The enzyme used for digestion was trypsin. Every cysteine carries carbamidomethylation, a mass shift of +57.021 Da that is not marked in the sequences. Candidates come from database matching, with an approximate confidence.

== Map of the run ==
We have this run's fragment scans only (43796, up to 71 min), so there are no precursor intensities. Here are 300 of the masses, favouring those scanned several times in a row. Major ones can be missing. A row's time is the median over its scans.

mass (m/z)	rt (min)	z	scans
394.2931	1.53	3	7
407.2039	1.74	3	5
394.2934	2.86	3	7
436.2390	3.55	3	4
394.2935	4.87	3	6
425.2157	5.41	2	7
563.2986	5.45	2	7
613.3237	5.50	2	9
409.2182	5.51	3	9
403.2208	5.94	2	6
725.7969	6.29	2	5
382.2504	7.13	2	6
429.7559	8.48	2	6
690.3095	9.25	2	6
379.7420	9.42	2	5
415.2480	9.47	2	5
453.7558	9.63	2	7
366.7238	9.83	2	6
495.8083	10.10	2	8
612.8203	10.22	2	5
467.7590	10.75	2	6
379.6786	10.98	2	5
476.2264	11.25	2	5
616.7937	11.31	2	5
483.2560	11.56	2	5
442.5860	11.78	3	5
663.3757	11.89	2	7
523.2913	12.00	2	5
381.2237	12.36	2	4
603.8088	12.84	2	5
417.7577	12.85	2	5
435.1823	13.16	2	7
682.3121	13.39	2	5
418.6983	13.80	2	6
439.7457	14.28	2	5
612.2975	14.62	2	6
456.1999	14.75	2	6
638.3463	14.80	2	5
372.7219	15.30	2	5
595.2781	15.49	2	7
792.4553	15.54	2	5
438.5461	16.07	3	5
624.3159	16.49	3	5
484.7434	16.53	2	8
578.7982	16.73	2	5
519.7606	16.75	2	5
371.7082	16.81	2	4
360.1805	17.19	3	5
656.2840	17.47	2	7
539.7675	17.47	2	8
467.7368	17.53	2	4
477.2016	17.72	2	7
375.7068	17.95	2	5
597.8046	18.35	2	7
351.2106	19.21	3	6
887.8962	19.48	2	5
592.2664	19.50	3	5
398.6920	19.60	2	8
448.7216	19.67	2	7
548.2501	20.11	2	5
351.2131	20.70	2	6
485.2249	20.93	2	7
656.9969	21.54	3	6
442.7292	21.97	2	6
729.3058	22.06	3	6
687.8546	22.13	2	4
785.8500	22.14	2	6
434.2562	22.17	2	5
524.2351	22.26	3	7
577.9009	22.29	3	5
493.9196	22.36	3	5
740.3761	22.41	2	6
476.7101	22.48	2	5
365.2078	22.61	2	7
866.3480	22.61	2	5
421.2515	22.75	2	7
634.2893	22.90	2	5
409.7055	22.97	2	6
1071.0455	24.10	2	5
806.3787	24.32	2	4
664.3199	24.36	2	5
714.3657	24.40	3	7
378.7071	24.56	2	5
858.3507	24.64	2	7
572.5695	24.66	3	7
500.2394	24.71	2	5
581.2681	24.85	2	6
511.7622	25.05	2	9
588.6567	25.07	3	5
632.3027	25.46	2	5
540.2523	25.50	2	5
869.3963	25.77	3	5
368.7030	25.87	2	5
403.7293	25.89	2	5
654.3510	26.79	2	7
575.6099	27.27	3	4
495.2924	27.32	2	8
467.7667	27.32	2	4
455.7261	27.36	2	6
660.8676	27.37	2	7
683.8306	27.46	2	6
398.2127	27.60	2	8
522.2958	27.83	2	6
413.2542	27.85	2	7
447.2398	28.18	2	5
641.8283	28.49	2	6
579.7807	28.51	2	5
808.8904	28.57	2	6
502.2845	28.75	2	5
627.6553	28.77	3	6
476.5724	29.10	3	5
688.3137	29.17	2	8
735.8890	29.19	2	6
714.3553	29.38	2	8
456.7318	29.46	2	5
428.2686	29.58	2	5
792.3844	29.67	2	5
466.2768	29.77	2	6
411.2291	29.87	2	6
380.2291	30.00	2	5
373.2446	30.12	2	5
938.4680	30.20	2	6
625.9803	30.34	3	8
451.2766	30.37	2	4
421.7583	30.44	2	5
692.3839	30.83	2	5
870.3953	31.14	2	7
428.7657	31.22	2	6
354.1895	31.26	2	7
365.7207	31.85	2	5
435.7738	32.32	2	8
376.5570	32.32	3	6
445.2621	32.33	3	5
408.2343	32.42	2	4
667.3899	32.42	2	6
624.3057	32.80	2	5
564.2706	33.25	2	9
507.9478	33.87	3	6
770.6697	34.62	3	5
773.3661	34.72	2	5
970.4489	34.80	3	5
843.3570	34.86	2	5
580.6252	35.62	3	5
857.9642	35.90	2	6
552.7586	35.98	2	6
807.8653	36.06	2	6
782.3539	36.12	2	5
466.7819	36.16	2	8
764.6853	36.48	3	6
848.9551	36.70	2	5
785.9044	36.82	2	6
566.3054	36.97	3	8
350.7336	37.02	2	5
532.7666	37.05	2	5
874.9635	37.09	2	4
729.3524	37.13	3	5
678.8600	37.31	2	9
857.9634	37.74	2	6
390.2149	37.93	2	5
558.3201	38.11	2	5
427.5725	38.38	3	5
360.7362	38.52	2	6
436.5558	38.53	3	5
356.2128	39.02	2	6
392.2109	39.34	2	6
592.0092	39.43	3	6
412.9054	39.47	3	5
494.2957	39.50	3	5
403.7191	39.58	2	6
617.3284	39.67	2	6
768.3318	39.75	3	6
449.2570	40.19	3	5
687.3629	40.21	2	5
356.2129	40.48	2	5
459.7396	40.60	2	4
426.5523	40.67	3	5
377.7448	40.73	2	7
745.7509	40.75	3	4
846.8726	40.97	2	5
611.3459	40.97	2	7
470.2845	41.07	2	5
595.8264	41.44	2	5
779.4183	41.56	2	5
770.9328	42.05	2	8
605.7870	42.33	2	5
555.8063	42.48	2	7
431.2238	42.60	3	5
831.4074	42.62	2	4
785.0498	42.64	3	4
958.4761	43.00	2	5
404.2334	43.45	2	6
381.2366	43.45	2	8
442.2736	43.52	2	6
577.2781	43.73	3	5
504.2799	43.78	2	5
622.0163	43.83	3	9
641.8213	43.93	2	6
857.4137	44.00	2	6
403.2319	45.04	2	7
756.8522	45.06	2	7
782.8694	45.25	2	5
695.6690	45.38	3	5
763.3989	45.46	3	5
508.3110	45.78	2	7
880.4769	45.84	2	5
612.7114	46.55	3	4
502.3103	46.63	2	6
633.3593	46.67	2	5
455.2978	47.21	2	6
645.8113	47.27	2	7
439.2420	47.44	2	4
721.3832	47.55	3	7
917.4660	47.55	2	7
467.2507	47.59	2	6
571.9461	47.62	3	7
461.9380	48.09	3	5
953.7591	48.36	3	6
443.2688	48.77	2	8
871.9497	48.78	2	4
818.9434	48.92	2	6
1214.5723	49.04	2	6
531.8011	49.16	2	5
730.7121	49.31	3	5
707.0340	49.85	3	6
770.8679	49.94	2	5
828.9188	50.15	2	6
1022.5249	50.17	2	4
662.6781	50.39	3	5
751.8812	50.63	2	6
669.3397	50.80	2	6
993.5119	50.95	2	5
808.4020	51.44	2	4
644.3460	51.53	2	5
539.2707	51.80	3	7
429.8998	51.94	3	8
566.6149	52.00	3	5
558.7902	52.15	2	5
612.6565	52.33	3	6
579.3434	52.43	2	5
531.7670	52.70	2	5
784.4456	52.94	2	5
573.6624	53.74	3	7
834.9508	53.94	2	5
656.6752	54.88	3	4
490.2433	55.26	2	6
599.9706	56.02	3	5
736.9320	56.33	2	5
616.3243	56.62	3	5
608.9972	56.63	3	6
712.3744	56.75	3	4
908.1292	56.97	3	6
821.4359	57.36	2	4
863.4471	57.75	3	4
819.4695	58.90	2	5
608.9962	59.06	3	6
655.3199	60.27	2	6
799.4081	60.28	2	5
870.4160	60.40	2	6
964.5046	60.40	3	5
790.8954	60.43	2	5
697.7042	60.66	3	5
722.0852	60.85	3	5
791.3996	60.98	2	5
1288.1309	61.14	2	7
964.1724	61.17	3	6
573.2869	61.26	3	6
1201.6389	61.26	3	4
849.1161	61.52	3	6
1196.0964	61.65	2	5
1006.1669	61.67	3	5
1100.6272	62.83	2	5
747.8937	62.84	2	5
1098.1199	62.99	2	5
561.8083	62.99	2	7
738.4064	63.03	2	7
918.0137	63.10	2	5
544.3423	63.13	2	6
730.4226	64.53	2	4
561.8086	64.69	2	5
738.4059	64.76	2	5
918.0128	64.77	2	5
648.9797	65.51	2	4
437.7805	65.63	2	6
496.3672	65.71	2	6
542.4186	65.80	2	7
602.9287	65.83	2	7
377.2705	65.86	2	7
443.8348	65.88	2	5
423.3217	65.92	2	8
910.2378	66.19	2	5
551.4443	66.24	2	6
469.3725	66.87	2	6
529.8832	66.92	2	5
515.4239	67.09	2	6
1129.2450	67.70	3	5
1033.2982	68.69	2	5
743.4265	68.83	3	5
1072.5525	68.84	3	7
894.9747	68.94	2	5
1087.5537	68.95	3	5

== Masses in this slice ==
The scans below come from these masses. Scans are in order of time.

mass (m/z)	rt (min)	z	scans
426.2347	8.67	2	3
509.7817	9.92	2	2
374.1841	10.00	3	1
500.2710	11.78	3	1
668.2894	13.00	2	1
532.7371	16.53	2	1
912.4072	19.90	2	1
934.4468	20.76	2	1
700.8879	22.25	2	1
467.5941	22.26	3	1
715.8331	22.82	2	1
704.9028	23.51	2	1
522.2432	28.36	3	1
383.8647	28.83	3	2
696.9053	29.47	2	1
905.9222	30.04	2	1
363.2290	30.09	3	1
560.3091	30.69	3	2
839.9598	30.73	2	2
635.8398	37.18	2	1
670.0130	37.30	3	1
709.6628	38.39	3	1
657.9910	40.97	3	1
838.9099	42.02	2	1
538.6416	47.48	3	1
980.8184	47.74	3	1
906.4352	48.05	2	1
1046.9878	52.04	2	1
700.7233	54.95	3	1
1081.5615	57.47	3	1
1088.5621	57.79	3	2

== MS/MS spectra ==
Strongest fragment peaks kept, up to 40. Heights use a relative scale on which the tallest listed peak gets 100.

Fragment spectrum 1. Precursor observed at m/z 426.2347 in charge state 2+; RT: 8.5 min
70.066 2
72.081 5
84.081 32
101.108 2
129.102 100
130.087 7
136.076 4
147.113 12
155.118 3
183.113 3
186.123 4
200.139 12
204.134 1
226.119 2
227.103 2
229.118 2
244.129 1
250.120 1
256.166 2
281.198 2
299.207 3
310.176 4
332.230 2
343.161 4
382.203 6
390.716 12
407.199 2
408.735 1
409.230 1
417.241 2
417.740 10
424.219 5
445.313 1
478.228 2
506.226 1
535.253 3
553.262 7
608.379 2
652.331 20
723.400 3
Top candidate: AKVENYK
Confidence: very high, 99%
Could also be: none
Fragment assignments: y1-H2O at 129.102, imm(K-NH3) at 84.081, y5 at 652.331, b2 at 200.139, y1 at 147.113, y6++ at 390.716, y4 at 553.262, y1-NH3 at 130.087, y6-NH3++ at 382.203, imm(V) at 72.081, y3 at 424.219, internal-VEN at 343.161, y2 at 310.176, imm(Y) at 136.076, b2-NH3 at 183.113, b3 at 299.207, y4-H2O at 535.253, imm(K) at 101.108, b3-H2O at 281.198, internal-VENY at 506.226
Probably mixed in: KDYLGKK/2 at m/z 426.25, with b2 at 244.129, y3 at 332.230, y4 at 445.313, y5 at 608.379, y6 at 723.400

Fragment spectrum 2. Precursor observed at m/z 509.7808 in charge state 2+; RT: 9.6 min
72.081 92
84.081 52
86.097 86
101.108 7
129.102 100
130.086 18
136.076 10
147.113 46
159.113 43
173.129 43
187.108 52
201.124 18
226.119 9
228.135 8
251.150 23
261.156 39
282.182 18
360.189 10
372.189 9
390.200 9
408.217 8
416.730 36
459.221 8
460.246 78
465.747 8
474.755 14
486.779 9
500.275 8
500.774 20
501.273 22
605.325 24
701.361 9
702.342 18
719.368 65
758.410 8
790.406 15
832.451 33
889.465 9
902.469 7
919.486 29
Top candidate: VSINSKENK
Confidence: very high, 99%
Could also be: none
Fragment assignments: y1-H2O at 129.102, imm(V) at 72.081, imm(L/I) at 86.097, y8++ at 460.246, y6 at 719.368, imm(K-NH3) at 84.081, b2 at 187.108, y1 at 147.113, internal-SI-CO at 173.129, a2 at 159.113, y2 at 261.156, y7++ at 416.730, y7 at 832.451, y8 at 919.486, y5 at 605.325, precursor-H2O++ 13C at 501.273, precursor-H2O++ at 500.774, internal-SI at 201.124, b3-H2O at 282.182, y6-NH3 at 702.342, y1-NH3 at 130.086, y6++ at 360.189, y3 at 390.200, y6-H2O at 701.361, y3-H2O at 372.189, y7-NH3++ at 408.217, internal-NSKE at 459.221, internal-IN at 228.135, b7 at 758.410, imm(K) at 101.108

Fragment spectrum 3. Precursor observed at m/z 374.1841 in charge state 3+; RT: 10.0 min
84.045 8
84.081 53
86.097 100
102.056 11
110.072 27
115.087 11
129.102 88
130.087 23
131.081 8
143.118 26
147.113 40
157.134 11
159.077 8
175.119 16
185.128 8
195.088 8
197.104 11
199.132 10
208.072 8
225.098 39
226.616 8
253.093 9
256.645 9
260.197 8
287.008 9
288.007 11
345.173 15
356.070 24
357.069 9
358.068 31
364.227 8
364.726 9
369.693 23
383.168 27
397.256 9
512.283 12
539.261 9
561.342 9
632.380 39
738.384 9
Top candidate: SHGTPEDHLK
Confidence: very high, 99%
Could also be: none
Fragment assignments: imm(L/I) at 86.097, y1-H2O at 129.102, imm(K-NH3) at 84.081, y1 at 147.113, b2 at 225.098, b4 at 383.168, imm(H) at 110.072, y6++ at 369.693, y1-NH3 at 130.087, y9+++ at 345.173, y4 at 512.283, imm(E) at 102.056, a2 at 197.104, y3++ at 199.132, y4++ at 256.645, y3 at 397.256, y6 at 738.384, internal-DH at 253.093, internal-GT-CO at 131.081, internal-HG at 195.088, y2 at 260.197, imm(E-H2O) at 84.045, internal-GT at 159.077

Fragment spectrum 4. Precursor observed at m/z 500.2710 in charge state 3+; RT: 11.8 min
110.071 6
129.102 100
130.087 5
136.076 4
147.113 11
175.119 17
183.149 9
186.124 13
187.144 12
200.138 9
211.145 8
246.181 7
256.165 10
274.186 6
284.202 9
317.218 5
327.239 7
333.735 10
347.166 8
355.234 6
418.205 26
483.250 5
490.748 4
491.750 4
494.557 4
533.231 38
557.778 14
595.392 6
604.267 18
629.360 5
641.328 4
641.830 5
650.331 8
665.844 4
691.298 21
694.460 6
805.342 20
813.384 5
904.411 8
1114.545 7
Top candidate: AKGKPIVNSADAGDR
Confidence: very high, 99%
Could also be: none
Fragment assignments: y5 at 533.231, y4 at 418.205, y7 at 691.298, y8 at 805.342, y6 at 604.267, y1 at 175.119, y11++ at 557.778, internal-KG at 186.124, b2 at 200.138, internal-PI-CO at 183.149, y13++ at 650.331, y3 at 347.166, y9 at 904.411, internal-PI at 211.145, y11 at 1114.545, b7 at 694.460, b6 at 595.392, y13-H2O++ 13C at 641.830, y13-H2O++ at 641.328

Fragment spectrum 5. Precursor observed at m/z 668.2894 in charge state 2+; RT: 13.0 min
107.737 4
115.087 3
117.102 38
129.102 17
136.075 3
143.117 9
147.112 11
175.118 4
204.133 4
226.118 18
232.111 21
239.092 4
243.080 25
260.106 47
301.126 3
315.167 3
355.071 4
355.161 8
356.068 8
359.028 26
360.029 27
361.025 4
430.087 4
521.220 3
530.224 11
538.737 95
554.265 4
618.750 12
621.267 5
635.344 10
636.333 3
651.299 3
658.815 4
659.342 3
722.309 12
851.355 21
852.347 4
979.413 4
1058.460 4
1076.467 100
Top candidate: VCPQE(me)SQCEGK
Confidence: very low, 30%
Could also be: VCPQESQCE(me)GK (very low, 15%); anything else (low, 55%)
The peaks do not settle the modification site.
Fragment assignments for the first candidate: y9 at 1076.467, y9++ at 538.737, b2 at 260.106, a2 at 232.111, y7 at 851.355, internal-PQ at 226.118, y1-H2O at 129.102, y10++ at 618.750, y1 at 147.112, y9-NH3++ at 530.224, y5 at 621.267, y8 at 979.413, y9-H2O at 1058.460, y2 at 204.133, y3-H2O at 315.167

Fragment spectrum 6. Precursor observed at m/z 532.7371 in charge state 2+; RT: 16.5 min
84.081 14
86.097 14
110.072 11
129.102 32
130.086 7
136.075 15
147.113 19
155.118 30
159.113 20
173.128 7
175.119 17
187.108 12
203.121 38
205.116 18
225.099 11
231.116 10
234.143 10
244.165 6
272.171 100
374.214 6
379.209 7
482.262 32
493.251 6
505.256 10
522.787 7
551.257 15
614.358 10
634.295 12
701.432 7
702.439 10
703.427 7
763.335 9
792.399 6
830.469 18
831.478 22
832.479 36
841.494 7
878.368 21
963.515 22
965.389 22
Top candidate: VSDEEMQAR
Confidence: very high, 99%
Could also be: none
Fragment assignments: y8 at 965.389, y7 at 878.368, a2 at 159.113, y1 at 175.119, b2 at 187.108, y5 at 634.295, y4 at 505.256, y6 at 763.335, y3 at 374.214

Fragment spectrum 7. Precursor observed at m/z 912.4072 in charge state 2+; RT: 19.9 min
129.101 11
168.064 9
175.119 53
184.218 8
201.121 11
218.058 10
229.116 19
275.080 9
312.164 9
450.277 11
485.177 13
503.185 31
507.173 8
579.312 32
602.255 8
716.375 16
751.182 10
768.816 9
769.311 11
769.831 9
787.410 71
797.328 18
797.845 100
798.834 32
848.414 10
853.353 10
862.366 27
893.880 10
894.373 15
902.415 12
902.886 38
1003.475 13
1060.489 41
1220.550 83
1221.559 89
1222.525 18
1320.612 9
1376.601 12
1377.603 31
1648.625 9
Top candidate: VEGCGVCGTDAHEFKR selected as M+2
Confidence: high, 90%
Could also be: none
Fragment assignments: y10 13C at 1221.559, y10 at 1220.550, y6 at 787.410, y1 at 175.119, precursor-NH3++ at 902.886, y4 at 579.312, b5 at 503.185, b2 at 229.116, y14++ at 797.328, y5 at 716.375, b5-H2O at 485.177, y8 at 1003.475, y3 at 450.277, a2 at 201.121, y15-NH3++ at 853.353, internal-GCG at 275.080, b6 at 602.255

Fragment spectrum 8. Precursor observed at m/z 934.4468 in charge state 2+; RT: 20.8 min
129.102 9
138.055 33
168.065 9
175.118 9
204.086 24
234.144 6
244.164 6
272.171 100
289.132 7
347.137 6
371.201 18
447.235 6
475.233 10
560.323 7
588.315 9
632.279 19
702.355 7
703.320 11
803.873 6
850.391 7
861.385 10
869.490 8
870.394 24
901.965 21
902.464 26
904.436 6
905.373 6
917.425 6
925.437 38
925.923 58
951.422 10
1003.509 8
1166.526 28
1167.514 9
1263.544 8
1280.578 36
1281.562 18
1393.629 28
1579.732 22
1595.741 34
Top candidate: KCSVINSQTFATCHSK
Confidence: very high, 99%
Could also be: none
Fragment assignments: precursor-NH3++ at 925.923, precursor-H2O++ at 925.437, y11 at 1280.578, y10 at 1166.526, y12 at 1393.629, y15++ at 870.394, y14 at 1579.732, y5 at 632.279, y3 at 371.201, y6 at 703.320, y8 at 951.422, b4 at 475.233, b15++ at 861.385, b5 at 588.315, y1-H2O at 129.102, y11-NH3 at 1263.544, a5 at 560.323, b2 at 289.132, b6 at 702.355, y7 at 850.391, a4 at 447.235, y2 at 234.144, internal-CSV at 347.137

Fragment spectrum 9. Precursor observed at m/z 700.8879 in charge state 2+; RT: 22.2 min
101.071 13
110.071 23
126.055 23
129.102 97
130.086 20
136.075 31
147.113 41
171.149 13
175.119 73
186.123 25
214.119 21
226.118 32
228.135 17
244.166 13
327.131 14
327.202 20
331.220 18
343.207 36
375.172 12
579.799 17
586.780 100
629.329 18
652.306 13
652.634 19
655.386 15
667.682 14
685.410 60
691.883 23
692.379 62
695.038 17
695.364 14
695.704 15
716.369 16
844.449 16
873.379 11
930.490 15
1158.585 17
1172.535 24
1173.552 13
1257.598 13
Top candidate: LCTLLDKPERR
Confidence: low, 50%
Could also be: ICTLLDKPERR (low, 50%)
Mass alone cannot separate the I and L versions.
Fragment assignments for the first candidate: y1 at 175.119, precursor-NH3++ at 692.379, y5 at 685.410, y5++ at 343.207, precursor-H2O++ at 691.883, y2 at 331.220, b6 at 716.369, b7 at 844.449, b3 at 375.172

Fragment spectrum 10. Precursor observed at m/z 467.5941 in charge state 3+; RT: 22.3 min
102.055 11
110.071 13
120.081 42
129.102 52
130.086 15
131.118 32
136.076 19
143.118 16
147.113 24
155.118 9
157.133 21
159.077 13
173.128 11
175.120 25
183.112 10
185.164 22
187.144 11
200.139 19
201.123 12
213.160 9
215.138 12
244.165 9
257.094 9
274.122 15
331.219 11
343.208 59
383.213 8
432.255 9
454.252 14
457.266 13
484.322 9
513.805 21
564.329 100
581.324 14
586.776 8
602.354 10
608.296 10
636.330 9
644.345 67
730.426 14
Top candidate: LCTLLDKPERR
Confidence: low, 50%
Could also be: ICTLLDKPERR (low, 50%)
Mass alone cannot separate the I and L versions.
Fragment assignments for the first candidate: y9++ at 564.329, y10++ at 644.345, y5++ at 343.208, y1 at 175.120, y8++ at 513.805, b2 at 274.122, y7++ at 457.266, imm(E) at 102.055, y2 at 331.219

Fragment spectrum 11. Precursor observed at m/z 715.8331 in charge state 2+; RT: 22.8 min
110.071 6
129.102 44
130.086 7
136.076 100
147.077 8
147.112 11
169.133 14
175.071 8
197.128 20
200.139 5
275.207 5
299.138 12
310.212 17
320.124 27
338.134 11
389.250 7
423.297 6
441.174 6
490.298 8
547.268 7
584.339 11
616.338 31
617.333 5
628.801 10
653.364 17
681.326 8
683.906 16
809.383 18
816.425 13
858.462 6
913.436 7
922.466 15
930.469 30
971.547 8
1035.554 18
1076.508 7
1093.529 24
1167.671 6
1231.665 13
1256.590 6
Top candidate: SSYYNYYTNKK
Confidence: very high, 99%
Could also be: none
Fragment assignments: imm(Y) at 136.076, y1-H2O at 129.102, y7 at 930.469, b3-H2O at 320.124, y8 at 1093.529, y5 at 653.364, y6 at 816.425, y1 at 147.112, b3 at 338.134, y9++ at 628.801, y4 at 490.298, b2 at 175.071, a2 at 147.077, y8++ at 547.268, y1-NH3 at 130.086, y8-NH3 at 1076.508, y3 at 389.250, y7-NH3 at 913.436, y9 at 1256.590, internal-YYN at 441.174, y2 at 275.207
Probably mixed in: KAPVLIQTSM(ox)GAAK/2 at m/z 715.91, with b2 at 200.139, y7 at 681.326, y8 at 809.383, y9 at 922.466, y10 at 1035.554, y12 at 1231.665

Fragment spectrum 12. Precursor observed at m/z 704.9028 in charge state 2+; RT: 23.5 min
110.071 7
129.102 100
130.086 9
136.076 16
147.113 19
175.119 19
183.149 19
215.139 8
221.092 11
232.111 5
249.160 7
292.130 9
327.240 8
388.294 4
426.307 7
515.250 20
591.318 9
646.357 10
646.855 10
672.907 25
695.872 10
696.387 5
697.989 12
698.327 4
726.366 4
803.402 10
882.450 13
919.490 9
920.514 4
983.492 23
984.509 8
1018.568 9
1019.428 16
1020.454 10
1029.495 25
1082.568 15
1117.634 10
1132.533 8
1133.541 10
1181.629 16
Top candidate: KVVVTGVEM(ox)FRK
Confidence: very high, 99%
Could also be: none
Fragment assignments: y1-H2O at 129.102, precursor-CH4SO++ at 672.907, y8 at 983.492, y1 at 147.113, y10 at 1181.629, y9 at 1082.568, y7 at 882.450, y10-CH4SO at 1117.634, y1-NH3 at 130.086, y9-CH4SO at 1018.568, y10++ at 591.318, b3 at 327.240, b4 at 426.307, precursor-NH3++ at 696.387, y5 at 726.366

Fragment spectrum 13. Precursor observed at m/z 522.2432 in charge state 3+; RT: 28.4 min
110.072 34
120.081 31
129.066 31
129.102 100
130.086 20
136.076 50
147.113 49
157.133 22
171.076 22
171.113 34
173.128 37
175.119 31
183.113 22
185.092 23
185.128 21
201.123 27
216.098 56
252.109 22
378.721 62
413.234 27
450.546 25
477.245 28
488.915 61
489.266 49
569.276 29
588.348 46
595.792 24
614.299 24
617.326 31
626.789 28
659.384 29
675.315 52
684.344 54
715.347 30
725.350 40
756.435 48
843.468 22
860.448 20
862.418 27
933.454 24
Top candidate: TNPDGFAFTHSTNR
Confidence: very high, 99%
Could also be: none
Fragment assignments: b2 at 216.098, y12++ at 675.315, imm(H) at 110.072, y1 at 175.119, imm(F) at 120.081, y6 at 715.347, y10++ at 569.276, y11++ at 626.789, y4 at 477.245, y7 at 862.418, y12+++ at 450.546, y5 at 614.299, y8 at 933.454

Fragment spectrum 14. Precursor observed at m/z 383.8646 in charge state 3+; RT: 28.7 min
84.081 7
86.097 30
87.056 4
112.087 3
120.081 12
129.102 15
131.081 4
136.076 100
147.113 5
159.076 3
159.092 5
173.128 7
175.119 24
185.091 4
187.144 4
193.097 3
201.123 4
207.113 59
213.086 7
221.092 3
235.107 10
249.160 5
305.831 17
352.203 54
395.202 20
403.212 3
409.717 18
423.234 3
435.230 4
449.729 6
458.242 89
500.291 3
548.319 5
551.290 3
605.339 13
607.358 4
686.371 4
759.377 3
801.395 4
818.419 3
Top candidate: AYPDWSVRR
Confidence: very high, 99%
Could also be: none
Fragment assignments: imm(Y) at 136.076, y7++ at 458.242, a2 at 207.113, y5++ at 352.203, y1 at 175.119, y6++ at 409.717, y7+++ at 305.831, b2 at 235.107, internal-PD at 213.086, y7-NH3++ at 449.729, imm(W) at 159.092, y5-NH3 at 686.371, y6-NH3 at 801.395, internal-PD-CO at 185.091, imm(R-NH3) at 112.087, y6 at 818.419, y4-NH3 at 500.291

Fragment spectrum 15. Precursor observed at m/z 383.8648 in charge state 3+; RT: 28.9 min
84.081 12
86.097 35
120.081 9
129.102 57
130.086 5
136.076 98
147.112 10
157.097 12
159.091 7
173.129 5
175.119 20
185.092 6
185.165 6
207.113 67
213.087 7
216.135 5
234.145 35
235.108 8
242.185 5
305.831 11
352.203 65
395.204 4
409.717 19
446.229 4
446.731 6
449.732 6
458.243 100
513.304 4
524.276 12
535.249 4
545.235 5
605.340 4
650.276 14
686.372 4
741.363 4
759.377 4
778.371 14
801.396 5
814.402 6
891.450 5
The same precursor as scan 14 and at about the same time. Shared peaks include that scan's b2, y1, y5++, y6++, y7++ and y7+++.
Top candidate: AYPDWSVRR
Confidence: very high, 98%
Could also be: none
Fragment assignments: y7++ at 458.243, imm(Y) at 136.076, a2 at 207.113, y5++ at 352.203, y1 at 175.119, y6++ at 409.717, y7+++ at 305.831, b2 at 235.108, internal-PD at 213.087, imm(W) at 159.091, internal-PD-CO at 185.092, y7-NH3++ at 449.732, y6-NH3 at 801.396, internal-PDWSVR at 741.363, y5-NH3 at 686.372

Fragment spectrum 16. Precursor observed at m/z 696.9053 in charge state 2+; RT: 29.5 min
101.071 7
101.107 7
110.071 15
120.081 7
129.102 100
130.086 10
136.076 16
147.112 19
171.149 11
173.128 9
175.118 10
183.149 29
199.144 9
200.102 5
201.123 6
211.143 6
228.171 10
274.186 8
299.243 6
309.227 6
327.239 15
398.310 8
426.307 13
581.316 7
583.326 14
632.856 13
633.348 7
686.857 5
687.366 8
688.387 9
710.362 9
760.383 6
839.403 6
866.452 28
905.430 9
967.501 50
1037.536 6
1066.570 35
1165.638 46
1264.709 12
Against scan 12, this peptide measures about 15.99 Da lighter. Recurring here: scan 12's b3, b4 and y1. Moved by the same mass: scan 12's y5 to 710.362, y7 to 866.452, y8 to 967.501, y9 to 1066.570, y10 to 1165.638.
Top candidate: KVVVTGVEMFRK
Confidence: very high, 99%
Could also be: none
Fragment assignments: y1-H2O at 129.102, y8 at 967.501, y10 at 1165.638, y9 at 1066.570, y7 at 866.452, y1 at 147.112, b3 at 327.239, y10++ at 583.326, y11++ at 632.856, b4 at 426.307, y11 at 1264.709, internal-VV-CO at 171.149, y1-NH3 at 130.086, b2 at 228.171, internal-VV at 199.144, internal-VT-CO at 173.128, precursor-NH3++ at 688.387, y5 at 710.362, a4 at 398.310, imm(F) at 120.081, a1 at 101.107, y4 at 581.316, b2-NH3 at 211.143, internal-VT at 201.123, b3-H2O at 309.227, a3 at 299.243

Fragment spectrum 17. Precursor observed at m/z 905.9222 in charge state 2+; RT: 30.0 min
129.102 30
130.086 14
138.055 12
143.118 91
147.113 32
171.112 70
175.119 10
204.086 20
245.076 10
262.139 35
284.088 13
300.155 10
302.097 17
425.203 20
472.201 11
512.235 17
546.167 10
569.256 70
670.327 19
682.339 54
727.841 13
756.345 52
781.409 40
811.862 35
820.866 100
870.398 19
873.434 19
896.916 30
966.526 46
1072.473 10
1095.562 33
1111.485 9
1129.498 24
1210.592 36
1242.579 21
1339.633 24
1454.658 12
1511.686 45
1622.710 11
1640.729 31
Top candidate: EDGASQNTSMTSVLKDK
Confidence: very low, 30%
Could also be: AMVAAAYEHQGPVYM(ox)R selected as M+1 (very low, 5%); anything else (moderate, 65%)
Another sequence also explains some of the peaks.
Fragment assignments for the first candidate: y2 at 262.139, y1 at 147.113, y1-H2O at 129.102, precursor-H2O++ at 896.916, b3 at 302.097, y1-NH3 at 130.086, b3-H2O at 284.088, b2 at 245.076

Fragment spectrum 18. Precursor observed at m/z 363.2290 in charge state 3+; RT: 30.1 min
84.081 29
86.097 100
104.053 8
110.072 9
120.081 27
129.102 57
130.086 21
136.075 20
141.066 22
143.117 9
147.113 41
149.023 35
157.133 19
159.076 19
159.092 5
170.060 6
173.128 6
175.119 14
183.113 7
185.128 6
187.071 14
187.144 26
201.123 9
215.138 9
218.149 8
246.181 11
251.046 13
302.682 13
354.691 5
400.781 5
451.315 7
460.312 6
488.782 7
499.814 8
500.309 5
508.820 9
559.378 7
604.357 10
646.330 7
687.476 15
Top candidate: AN(deam)TLKVTLVK
Confidence: very high, 99%
Could also be: none
Fragment assignments: imm(L/I) at 86.097, y1-H2O at 129.102, y1 at 147.113, imm(K-NH3) at 84.081, internal-TL-CO at 187.144, y1-NH3 at 130.086, a2 at 159.076, y6 at 687.476, b2 at 187.071, y2 at 246.181, internal-VT at 201.123, y9++ at 508.820, internal-TL at 215.138, y9-H2O++ at 499.814, internal-VT-H2O at 183.113, y5 at 559.378, y4 at 460.312, internal-VT-CO at 173.128, y7++ at 400.781, y9-NH3++ at 500.309

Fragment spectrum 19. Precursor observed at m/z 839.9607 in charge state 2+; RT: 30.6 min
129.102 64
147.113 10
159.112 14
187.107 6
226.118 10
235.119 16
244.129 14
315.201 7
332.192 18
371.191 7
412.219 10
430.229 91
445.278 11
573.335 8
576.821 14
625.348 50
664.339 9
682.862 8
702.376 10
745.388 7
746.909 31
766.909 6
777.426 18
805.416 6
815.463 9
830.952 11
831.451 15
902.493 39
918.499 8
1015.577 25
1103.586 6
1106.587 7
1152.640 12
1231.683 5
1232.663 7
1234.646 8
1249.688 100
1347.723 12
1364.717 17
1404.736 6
Top candidate: SVKDPHLSLEQLGQK
Confidence: very high, 99%
Could also be: none
Fragment assignments: y11 at 1249.688, b4 at 430.229, y1-H2O at 129.102, y11++ at 625.348, y8 at 902.493, y13++ at 746.909, y9 at 1015.577, y3 at 332.192, b7 at 777.426, y12 at 1364.717, internal-PH at 235.119, precursor-NH3++ at 831.451, internal-KD at 244.129, a2 at 159.112, y10++ at 576.821, b12 at 1347.723, y10 at 1152.640, precursor-H2O++ at 830.952, y4 at 445.278, y6 at 702.376, b4-H2O at 412.219, y1 at 147.113, y7 at 815.463, b6 at 664.339, y5 at 573.335, y12++ at 682.862, b11 at 1234.646, b10 at 1106.587, internal-LEQ at 371.191, b3 at 315.201, y11-NH3 at 1232.663, b2 at 187.107, b14++ at 766.909, b13 at 1404.736, y11-H2O at 1231.683

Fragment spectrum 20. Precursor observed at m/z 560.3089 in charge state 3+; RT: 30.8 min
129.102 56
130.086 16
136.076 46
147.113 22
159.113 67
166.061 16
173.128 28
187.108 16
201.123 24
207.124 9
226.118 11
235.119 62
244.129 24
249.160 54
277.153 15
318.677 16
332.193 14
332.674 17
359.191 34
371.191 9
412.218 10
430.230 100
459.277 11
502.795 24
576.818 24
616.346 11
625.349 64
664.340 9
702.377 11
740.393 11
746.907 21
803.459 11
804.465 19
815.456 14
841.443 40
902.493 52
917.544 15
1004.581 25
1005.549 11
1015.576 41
The same neutral mass as scan 19, in a different charge state and at about the same time. Shared peaks include scan 19's y3, y6, y7, y8, y9, y10++, y11++ and y13++.
Top candidate: SVKDPHLSLEQLGQK
Confidence: very high, 99%
Could also be: none
Fragment assignments: b4 at 430.230, a2 at 159.113, y11++ at 625.349, internal-PH at 235.119, y1-H2O at 129.102, y8 at 902.493, y9 at 1015.576, internal-LS-CO at 173.128, y10++ at 576.818, internal-KD at 244.129, internal-LS at 201.123, y1 at 147.113, y13++ at 746.907, b6++ at 332.674, b2 at 187.108, y1-NH3 at 130.086, y7 at 815.456, y3 at 332.193, y6 at 702.377, y11-H2O++ at 616.346, b4-H2O at 412.218, internal-PH-CO at 207.124, internal-LEQ at 371.191, b6 at 664.340

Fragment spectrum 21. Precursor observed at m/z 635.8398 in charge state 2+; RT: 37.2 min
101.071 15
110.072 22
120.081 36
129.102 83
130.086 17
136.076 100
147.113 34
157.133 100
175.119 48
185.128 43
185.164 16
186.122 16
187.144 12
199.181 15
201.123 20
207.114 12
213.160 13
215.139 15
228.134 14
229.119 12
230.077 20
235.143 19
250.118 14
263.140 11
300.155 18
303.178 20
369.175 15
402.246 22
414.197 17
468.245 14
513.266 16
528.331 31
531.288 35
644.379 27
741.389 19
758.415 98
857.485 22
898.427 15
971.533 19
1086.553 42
Top candidate: ALDNVNLEVQR
Confidence: very high, 99%
Could also be: none
Fragment assignments: a2 at 157.133, y6 at 758.415, y1 at 175.119, b2 at 185.128, y9 at 1086.553, y4 at 531.288, y3 at 402.246, y7 at 857.485, internal-LD-CO at 201.123, internal-DN at 230.077, y2 at 303.178, y8 at 971.533, y6-NH3 at 741.389, b3 at 300.155, b4 at 414.197, b5 at 513.266, imm(Q) at 101.071, internal-NL at 228.134, internal-LD at 229.119

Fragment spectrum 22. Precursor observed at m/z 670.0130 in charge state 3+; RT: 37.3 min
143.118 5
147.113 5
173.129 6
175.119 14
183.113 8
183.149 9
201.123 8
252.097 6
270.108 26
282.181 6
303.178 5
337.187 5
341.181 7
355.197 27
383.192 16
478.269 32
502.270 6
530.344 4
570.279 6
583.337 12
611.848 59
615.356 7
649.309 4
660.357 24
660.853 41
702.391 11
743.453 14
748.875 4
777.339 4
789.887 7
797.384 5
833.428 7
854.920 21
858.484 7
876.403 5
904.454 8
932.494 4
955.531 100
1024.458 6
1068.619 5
Top candidate: VTVPDKYTGDVMGDLNKR
Confidence: high, 90%
Could also be: none
Fragment assignments: y15++ at 854.920, y1 at 175.119, y6 at 702.391, b2-H2O at 183.113, b2 at 201.123, y16++ at 904.454, y7 at 833.428, a2 at 173.129, b3-H2O at 282.181, y15+++ at 570.279, y14-H2O++ at 797.384, y13++ at 748.875, y4 at 530.344, y8 at 932.494

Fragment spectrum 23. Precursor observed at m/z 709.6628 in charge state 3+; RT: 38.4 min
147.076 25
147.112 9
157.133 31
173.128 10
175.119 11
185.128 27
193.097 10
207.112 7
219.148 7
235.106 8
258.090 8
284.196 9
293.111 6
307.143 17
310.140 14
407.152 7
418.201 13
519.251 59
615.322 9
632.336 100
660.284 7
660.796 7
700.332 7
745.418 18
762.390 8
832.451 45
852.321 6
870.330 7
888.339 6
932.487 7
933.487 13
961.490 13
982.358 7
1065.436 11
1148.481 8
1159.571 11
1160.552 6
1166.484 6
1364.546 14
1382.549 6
Top candidate: ALEDKYDDDTESIITNER
Confidence: very high, 99%
Could also be: none
Fragment assignments: y5 at 632.336, y4 at 519.251, y7 at 832.451, a2 at 157.133, b2 at 185.128, y6 at 745.418, b12-H2O at 1364.546, y8 at 961.490, y3 at 418.201, b9 at 1065.436, y1 at 175.119, b10-H2O at 1148.481, b12 at 1382.549, b10 at 1166.484

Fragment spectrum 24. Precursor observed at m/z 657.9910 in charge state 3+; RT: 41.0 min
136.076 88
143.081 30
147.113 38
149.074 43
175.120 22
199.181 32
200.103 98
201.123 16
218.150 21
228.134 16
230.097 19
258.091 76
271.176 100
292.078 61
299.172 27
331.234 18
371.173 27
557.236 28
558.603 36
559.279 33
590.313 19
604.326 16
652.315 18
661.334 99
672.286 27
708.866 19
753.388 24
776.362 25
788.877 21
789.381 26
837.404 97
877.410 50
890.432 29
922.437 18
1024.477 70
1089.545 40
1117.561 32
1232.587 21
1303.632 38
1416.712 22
Top candidate: AAGVPCIADGGIHYSGDIAK
Confidence: very high, 99%
Could also be: none
Fragment assignments: a4 at 271.176, b3 at 200.103, y16++ at 837.404, imm(Y) at 136.076, internal-PC at 258.091, y13 at 1303.632, y1 at 147.113, y11++ at 559.279, y11 at 1117.561, b2 at 143.081, y8 at 890.432, internal-PCIAD at 557.236, internal-PCI at 371.173, b4 at 299.172, y15++ 13C at 789.381, y7 at 753.388, y14 at 1416.712, y12 at 1232.587, y15++ at 788.877, y2 at 218.150, internal-PC-CO at 230.097, y14++ at 708.866, y6 at 590.313, y3 at 331.234, y13++ at 652.315, y2-NH3 at 201.123, internal-AGV at 228.134

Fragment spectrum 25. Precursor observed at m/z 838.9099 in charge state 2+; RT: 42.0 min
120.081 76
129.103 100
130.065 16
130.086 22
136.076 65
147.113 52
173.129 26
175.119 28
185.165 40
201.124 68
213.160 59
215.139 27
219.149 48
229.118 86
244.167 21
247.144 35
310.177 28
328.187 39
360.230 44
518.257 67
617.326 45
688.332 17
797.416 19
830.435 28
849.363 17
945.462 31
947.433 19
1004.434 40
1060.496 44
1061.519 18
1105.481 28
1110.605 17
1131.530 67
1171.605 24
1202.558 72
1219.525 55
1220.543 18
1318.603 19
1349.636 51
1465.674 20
Top candidate: EVVFAADDNVVGENAK
Confidence: very high, 99%
Could also be: none
Fragment assignments: y1-H2O at 129.103, b2 at 229.118, imm(F) at 120.081, y12 at 1202.558, a2 at 201.124, y5 at 518.257, y11 at 1131.530, y1 at 147.113, y13 at 1349.636, internal-VF-CO at 219.149, b6 at 617.326, b10 at 1060.496, b3 at 328.187, internal-VF at 247.144, y9 at 945.462, y8 at 830.435, b3-H2O at 310.177, y1-NH3 at 130.086

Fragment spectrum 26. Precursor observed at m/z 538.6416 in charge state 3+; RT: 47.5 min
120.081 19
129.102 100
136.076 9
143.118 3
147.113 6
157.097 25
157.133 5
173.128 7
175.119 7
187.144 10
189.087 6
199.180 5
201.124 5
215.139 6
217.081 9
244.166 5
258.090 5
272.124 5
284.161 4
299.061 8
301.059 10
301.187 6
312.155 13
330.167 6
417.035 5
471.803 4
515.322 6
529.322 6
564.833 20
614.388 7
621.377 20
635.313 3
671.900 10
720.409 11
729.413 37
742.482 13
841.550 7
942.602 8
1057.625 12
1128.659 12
Top candidate: GVDTLADTVKVTLGPK
Confidence: very high, 99%
Could also be: none
Fragment assignments: a2 at 129.102, y14++ at 729.413, b2 at 157.097, y11++ at 564.833, y12++ at 621.377, internal-DTL-H2O at 312.155, y7 at 742.482, y11 at 1128.659, y10 at 1057.625, y14-H2O++ at 720.409, internal-TL-CO at 187.144, y13++ at 671.900, internal-DT at 217.081, y9 at 942.602, internal-TV-CO at 173.128, y8 at 841.550, y6 at 614.388, internal-DTL at 330.167, y1 at 147.113, y3 at 301.187, internal-TL at 215.139, y5 at 515.322, internal-DT-CO at 189.087, internal-TV at 201.124, b3 at 272.124, y2 at 244.166, y9++ at 471.803, y3-NH3 at 284.161

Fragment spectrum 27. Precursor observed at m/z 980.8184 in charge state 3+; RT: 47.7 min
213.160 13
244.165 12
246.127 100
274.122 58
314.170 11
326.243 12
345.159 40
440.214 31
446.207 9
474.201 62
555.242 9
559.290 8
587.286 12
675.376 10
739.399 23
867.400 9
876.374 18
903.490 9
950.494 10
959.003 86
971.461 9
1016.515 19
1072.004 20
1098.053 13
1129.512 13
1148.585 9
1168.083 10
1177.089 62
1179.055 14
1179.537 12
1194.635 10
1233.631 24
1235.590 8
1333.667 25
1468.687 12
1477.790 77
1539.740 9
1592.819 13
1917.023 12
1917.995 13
Top candidate: CIAEIGTYDPNLDPSVYKIDEEAAKK selected as M+1
Confidence: very high, 99%
Could also be: none
Fragment assignments: a2 at 246.127, y17++ at 959.003, y13 at 1477.790, b4 at 474.201, y21++ at 1177.089, b2 at 274.122, b3 at 345.159, internal-DPNL at 440.214, y24++ at 1333.667, y22++ at 1233.631, y13++ at 739.399, y18++ at 1016.515, y19++ at 1098.053, y14 at 1592.819, b5 at 587.286, internal-IAE at 314.170, y17-NH3++ at 950.494, y6 at 675.376, y10 at 1194.635, y21-H2O++ at 1168.083, y20++ at 1148.585, y8 at 903.490, a4 at 446.207, a5 at 559.290

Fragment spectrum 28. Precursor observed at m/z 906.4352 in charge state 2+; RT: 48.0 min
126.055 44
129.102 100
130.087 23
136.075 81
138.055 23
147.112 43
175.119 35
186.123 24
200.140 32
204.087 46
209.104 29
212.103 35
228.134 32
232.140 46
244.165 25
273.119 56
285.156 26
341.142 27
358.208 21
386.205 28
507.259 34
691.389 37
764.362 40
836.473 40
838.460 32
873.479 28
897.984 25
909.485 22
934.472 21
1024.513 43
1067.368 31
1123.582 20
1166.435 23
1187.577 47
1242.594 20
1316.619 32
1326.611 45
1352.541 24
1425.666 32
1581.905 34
Top candidate: SANIVDNYSELTEVEK selected as M+1
Confidence: moderate, 80%
Could also be: anything else (very low, 20%)
Fragment assignments: y1-H2O at 129.102, imm(Y) at 136.075, b3 at 273.119, y11 at 1326.611, y1 at 147.112, y12 at 1425.666, b4 at 386.205, y1-NH3 at 130.087, a4 at 358.208, y8 at 934.472

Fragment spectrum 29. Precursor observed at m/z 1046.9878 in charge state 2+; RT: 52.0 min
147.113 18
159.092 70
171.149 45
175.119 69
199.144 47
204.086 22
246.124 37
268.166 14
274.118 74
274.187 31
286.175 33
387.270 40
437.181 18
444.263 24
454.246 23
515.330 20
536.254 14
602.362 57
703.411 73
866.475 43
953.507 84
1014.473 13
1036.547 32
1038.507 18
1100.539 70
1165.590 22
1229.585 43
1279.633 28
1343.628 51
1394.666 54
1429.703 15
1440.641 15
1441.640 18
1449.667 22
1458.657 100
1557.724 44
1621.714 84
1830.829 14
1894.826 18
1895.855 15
Top candidate: VVSWYDNEM(ox)SYTSQLVR
Confidence: very high, 99%
Could also be: none
Fragment assignments: y12 at 1458.657, y8 at 953.507, y13 at 1621.714, internal-SW at 274.118, y6 at 703.411, imm(W) at 159.092, y9 at 1100.539, y1 at 175.119, y5 at 602.362, y11 at 1343.628, b2 at 199.144, a2 at 171.149, y13-CH4SO at 1557.724, y10 at 1229.585, y7 at 866.475, y3 at 387.270, internal-SW-CO at 246.124, b3 at 286.175, y9-CH4SO at 1036.547, y2 at 274.187, y11-CH4SO at 1279.633, b4-H2O at 454.246, y10-CH4SO at 1165.590, y4 at 515.330, y15 at 1894.826, y12-H2O 13C at 1441.640, internal-SWY at 437.181, y12-H2O at 1440.641, internal-VSWY at 536.254, b3-H2O at 268.166, y15-CH4SO at 1830.829

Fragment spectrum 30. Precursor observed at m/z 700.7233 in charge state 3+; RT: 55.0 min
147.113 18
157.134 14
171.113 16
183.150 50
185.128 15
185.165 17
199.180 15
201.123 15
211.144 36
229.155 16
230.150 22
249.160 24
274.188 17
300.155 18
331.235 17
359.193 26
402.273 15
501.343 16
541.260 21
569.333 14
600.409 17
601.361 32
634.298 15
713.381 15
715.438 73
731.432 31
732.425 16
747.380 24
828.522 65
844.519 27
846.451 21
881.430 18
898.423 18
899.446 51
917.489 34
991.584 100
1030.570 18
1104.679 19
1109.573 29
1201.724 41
Top candidate: TKEP(ox)GALGEPLYLDVVAALK
Confidence: moderate, 70%
Could also be: anything else (very low, 30%)
Fragment assignments: y9 at 991.584, y7 at 715.438, y8 at 828.522, b9 at 899.446, internal-PL-CO at 183.150, y11 at 1201.724, internal-PL at 211.144, y11++ at 601.361, b11 at 1109.573, b3 at 359.193, b2 at 230.150, internal-P(ox)GALGE at 541.260, y10 at 1104.679, internal-LGE at 300.155, y1 at 147.113, b9-H2O at 881.430, y6 at 600.409, y3 at 331.235, internal-LG at 171.113, y5 at 501.343, y4 at 402.273, b7 at 713.381, internal-AL at 185.128, internal-AL-CO at 157.134

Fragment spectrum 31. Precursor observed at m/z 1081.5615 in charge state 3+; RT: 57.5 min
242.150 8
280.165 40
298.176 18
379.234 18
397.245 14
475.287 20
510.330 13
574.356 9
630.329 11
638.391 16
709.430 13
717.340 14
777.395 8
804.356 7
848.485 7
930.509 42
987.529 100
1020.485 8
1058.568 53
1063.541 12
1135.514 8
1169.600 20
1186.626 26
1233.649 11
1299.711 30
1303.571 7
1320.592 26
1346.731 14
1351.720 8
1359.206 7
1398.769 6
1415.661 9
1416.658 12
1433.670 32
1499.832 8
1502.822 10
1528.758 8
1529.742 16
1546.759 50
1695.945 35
Top candidate: VGMTQIFNEDGQLIPVTVLQAGPCVVTQVK selected as M+1
Confidence: high, 90%
Could also be: none
Fragment assignments: y9 at 987.529, y10 at 1058.568, b14 at 1546.759, y8 at 930.509, internal-PVT-H2O at 280.165, y16 at 1695.945, b13 at 1433.670, y12 at 1299.711, b12 at 1320.592, y11 at 1186.626, y11-NH3 at 1169.600, y4 at 475.287, internal-PVT at 298.176, internal-PVTVLQ at 638.391, b14-NH3 at 1529.742, internal-PVTV at 397.245, internal-PVTVL at 510.330, b13-NH3 at 1416.658, b6 at 630.329, y5 at 574.356, b13-H2O at 1415.661, b14-H2O at 1528.758, b9 at 1020.485, internal-QI at 242.150, y14 at 1499.832, b7 at 777.395, b10 at 1135.514, y16++ at 848.485, b12-NH3 at 1303.571, y13 at 1398.769

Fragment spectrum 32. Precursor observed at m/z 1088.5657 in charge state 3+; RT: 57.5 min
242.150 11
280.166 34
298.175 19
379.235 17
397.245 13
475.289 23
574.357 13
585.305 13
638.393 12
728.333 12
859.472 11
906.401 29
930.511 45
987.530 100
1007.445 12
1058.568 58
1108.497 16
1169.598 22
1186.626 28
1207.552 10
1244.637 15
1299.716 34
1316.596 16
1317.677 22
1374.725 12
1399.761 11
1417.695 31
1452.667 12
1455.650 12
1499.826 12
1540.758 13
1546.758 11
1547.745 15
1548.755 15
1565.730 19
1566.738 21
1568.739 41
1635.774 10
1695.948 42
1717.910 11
Top candidate: VGMTQIFNEDGQLIPVTVLQAGPCVVTQVK plus a sodium ion in place of a proton (+21.982 Da), site not determined
Confidence: low, 40%
Could also be: anything else (low, 60%)
Fragment assignments: y9 at 987.530, y10 at 1058.568, y8 at 930.511, y16 at 1695.948, b14 at 1568.739, internal-PVT-H2O at 280.166, y12 at 1299.716, y11 at 1186.626, y4 at 475.289, y24++ at 1317.677, y11-NH3 at 1169.598, internal-PVT at 298.175, internal-PVTV at 397.245, y11-NH3++ at 585.305, y5 at 574.357, b13 at 1455.650, y14 at 1499.826, internal-QI at 242.150

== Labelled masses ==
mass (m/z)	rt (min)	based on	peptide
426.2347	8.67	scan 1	AKVENYK
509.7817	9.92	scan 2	VSINSKENK
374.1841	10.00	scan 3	SHGTPEDHLK
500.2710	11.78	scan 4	AKGKPIVNSADAGDR
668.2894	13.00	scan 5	VCPQE(me)SQCEGK (only a guess)
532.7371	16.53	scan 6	VSDEEMQAR
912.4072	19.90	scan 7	VEGCGVCGTDAHEFKR selected as M+2
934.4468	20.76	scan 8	KCSVINSQTFATCHSK
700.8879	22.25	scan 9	LCTLLDKPERR (I or L uncertain)
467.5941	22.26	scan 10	LCTLLDKPERR (I or L uncertain)
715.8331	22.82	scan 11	SSYYNYYTNKK
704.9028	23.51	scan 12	KVVVTGVEM(ox)FRK
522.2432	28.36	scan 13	TNPDGFAFTHSTNR
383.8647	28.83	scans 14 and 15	AYPDWSVRR
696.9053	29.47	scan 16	KVVVTGVEMFRK
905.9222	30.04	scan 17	EDGASQNTSMTSVLKDK (only a guess)
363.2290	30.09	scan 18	AN(deam)TLKVTLVK
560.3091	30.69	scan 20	SVKDPHLSLEQLGQK
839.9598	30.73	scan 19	SVKDPHLSLEQLGQK
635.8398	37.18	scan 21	ALDNVNLEVQR
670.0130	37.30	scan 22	VTVPDKYTGDVMGDLNKR
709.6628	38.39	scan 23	ALEDKYDDDTESIITNER
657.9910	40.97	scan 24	AAGVPCIADGGIHYSGDIAK
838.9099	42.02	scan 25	EVVFAADDNVVGENAK
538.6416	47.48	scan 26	GVDTLADTVKVTLGPK
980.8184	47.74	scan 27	CIAEIGTYDPNLDPSVYKIDEEAAKK selected as M+1
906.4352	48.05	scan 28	SANIVDNYSELTEVEK selected as M+1 (uncertain)
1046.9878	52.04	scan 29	VVSWYDNEM(ox)SYTSQLVR
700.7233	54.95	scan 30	TKEP(ox)GALGEPLYLDVVAALK (uncertain)
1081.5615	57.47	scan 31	VGMTQIFNEDGQLIPVTVLQAGPCVVTQVK selected as M+1
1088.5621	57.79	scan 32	VGMTQIFNEDGQLIPVTVLQAGPCVVTQVK plus a sodium ion in place of a proton (+21.982 Da), site not determined (only a guess)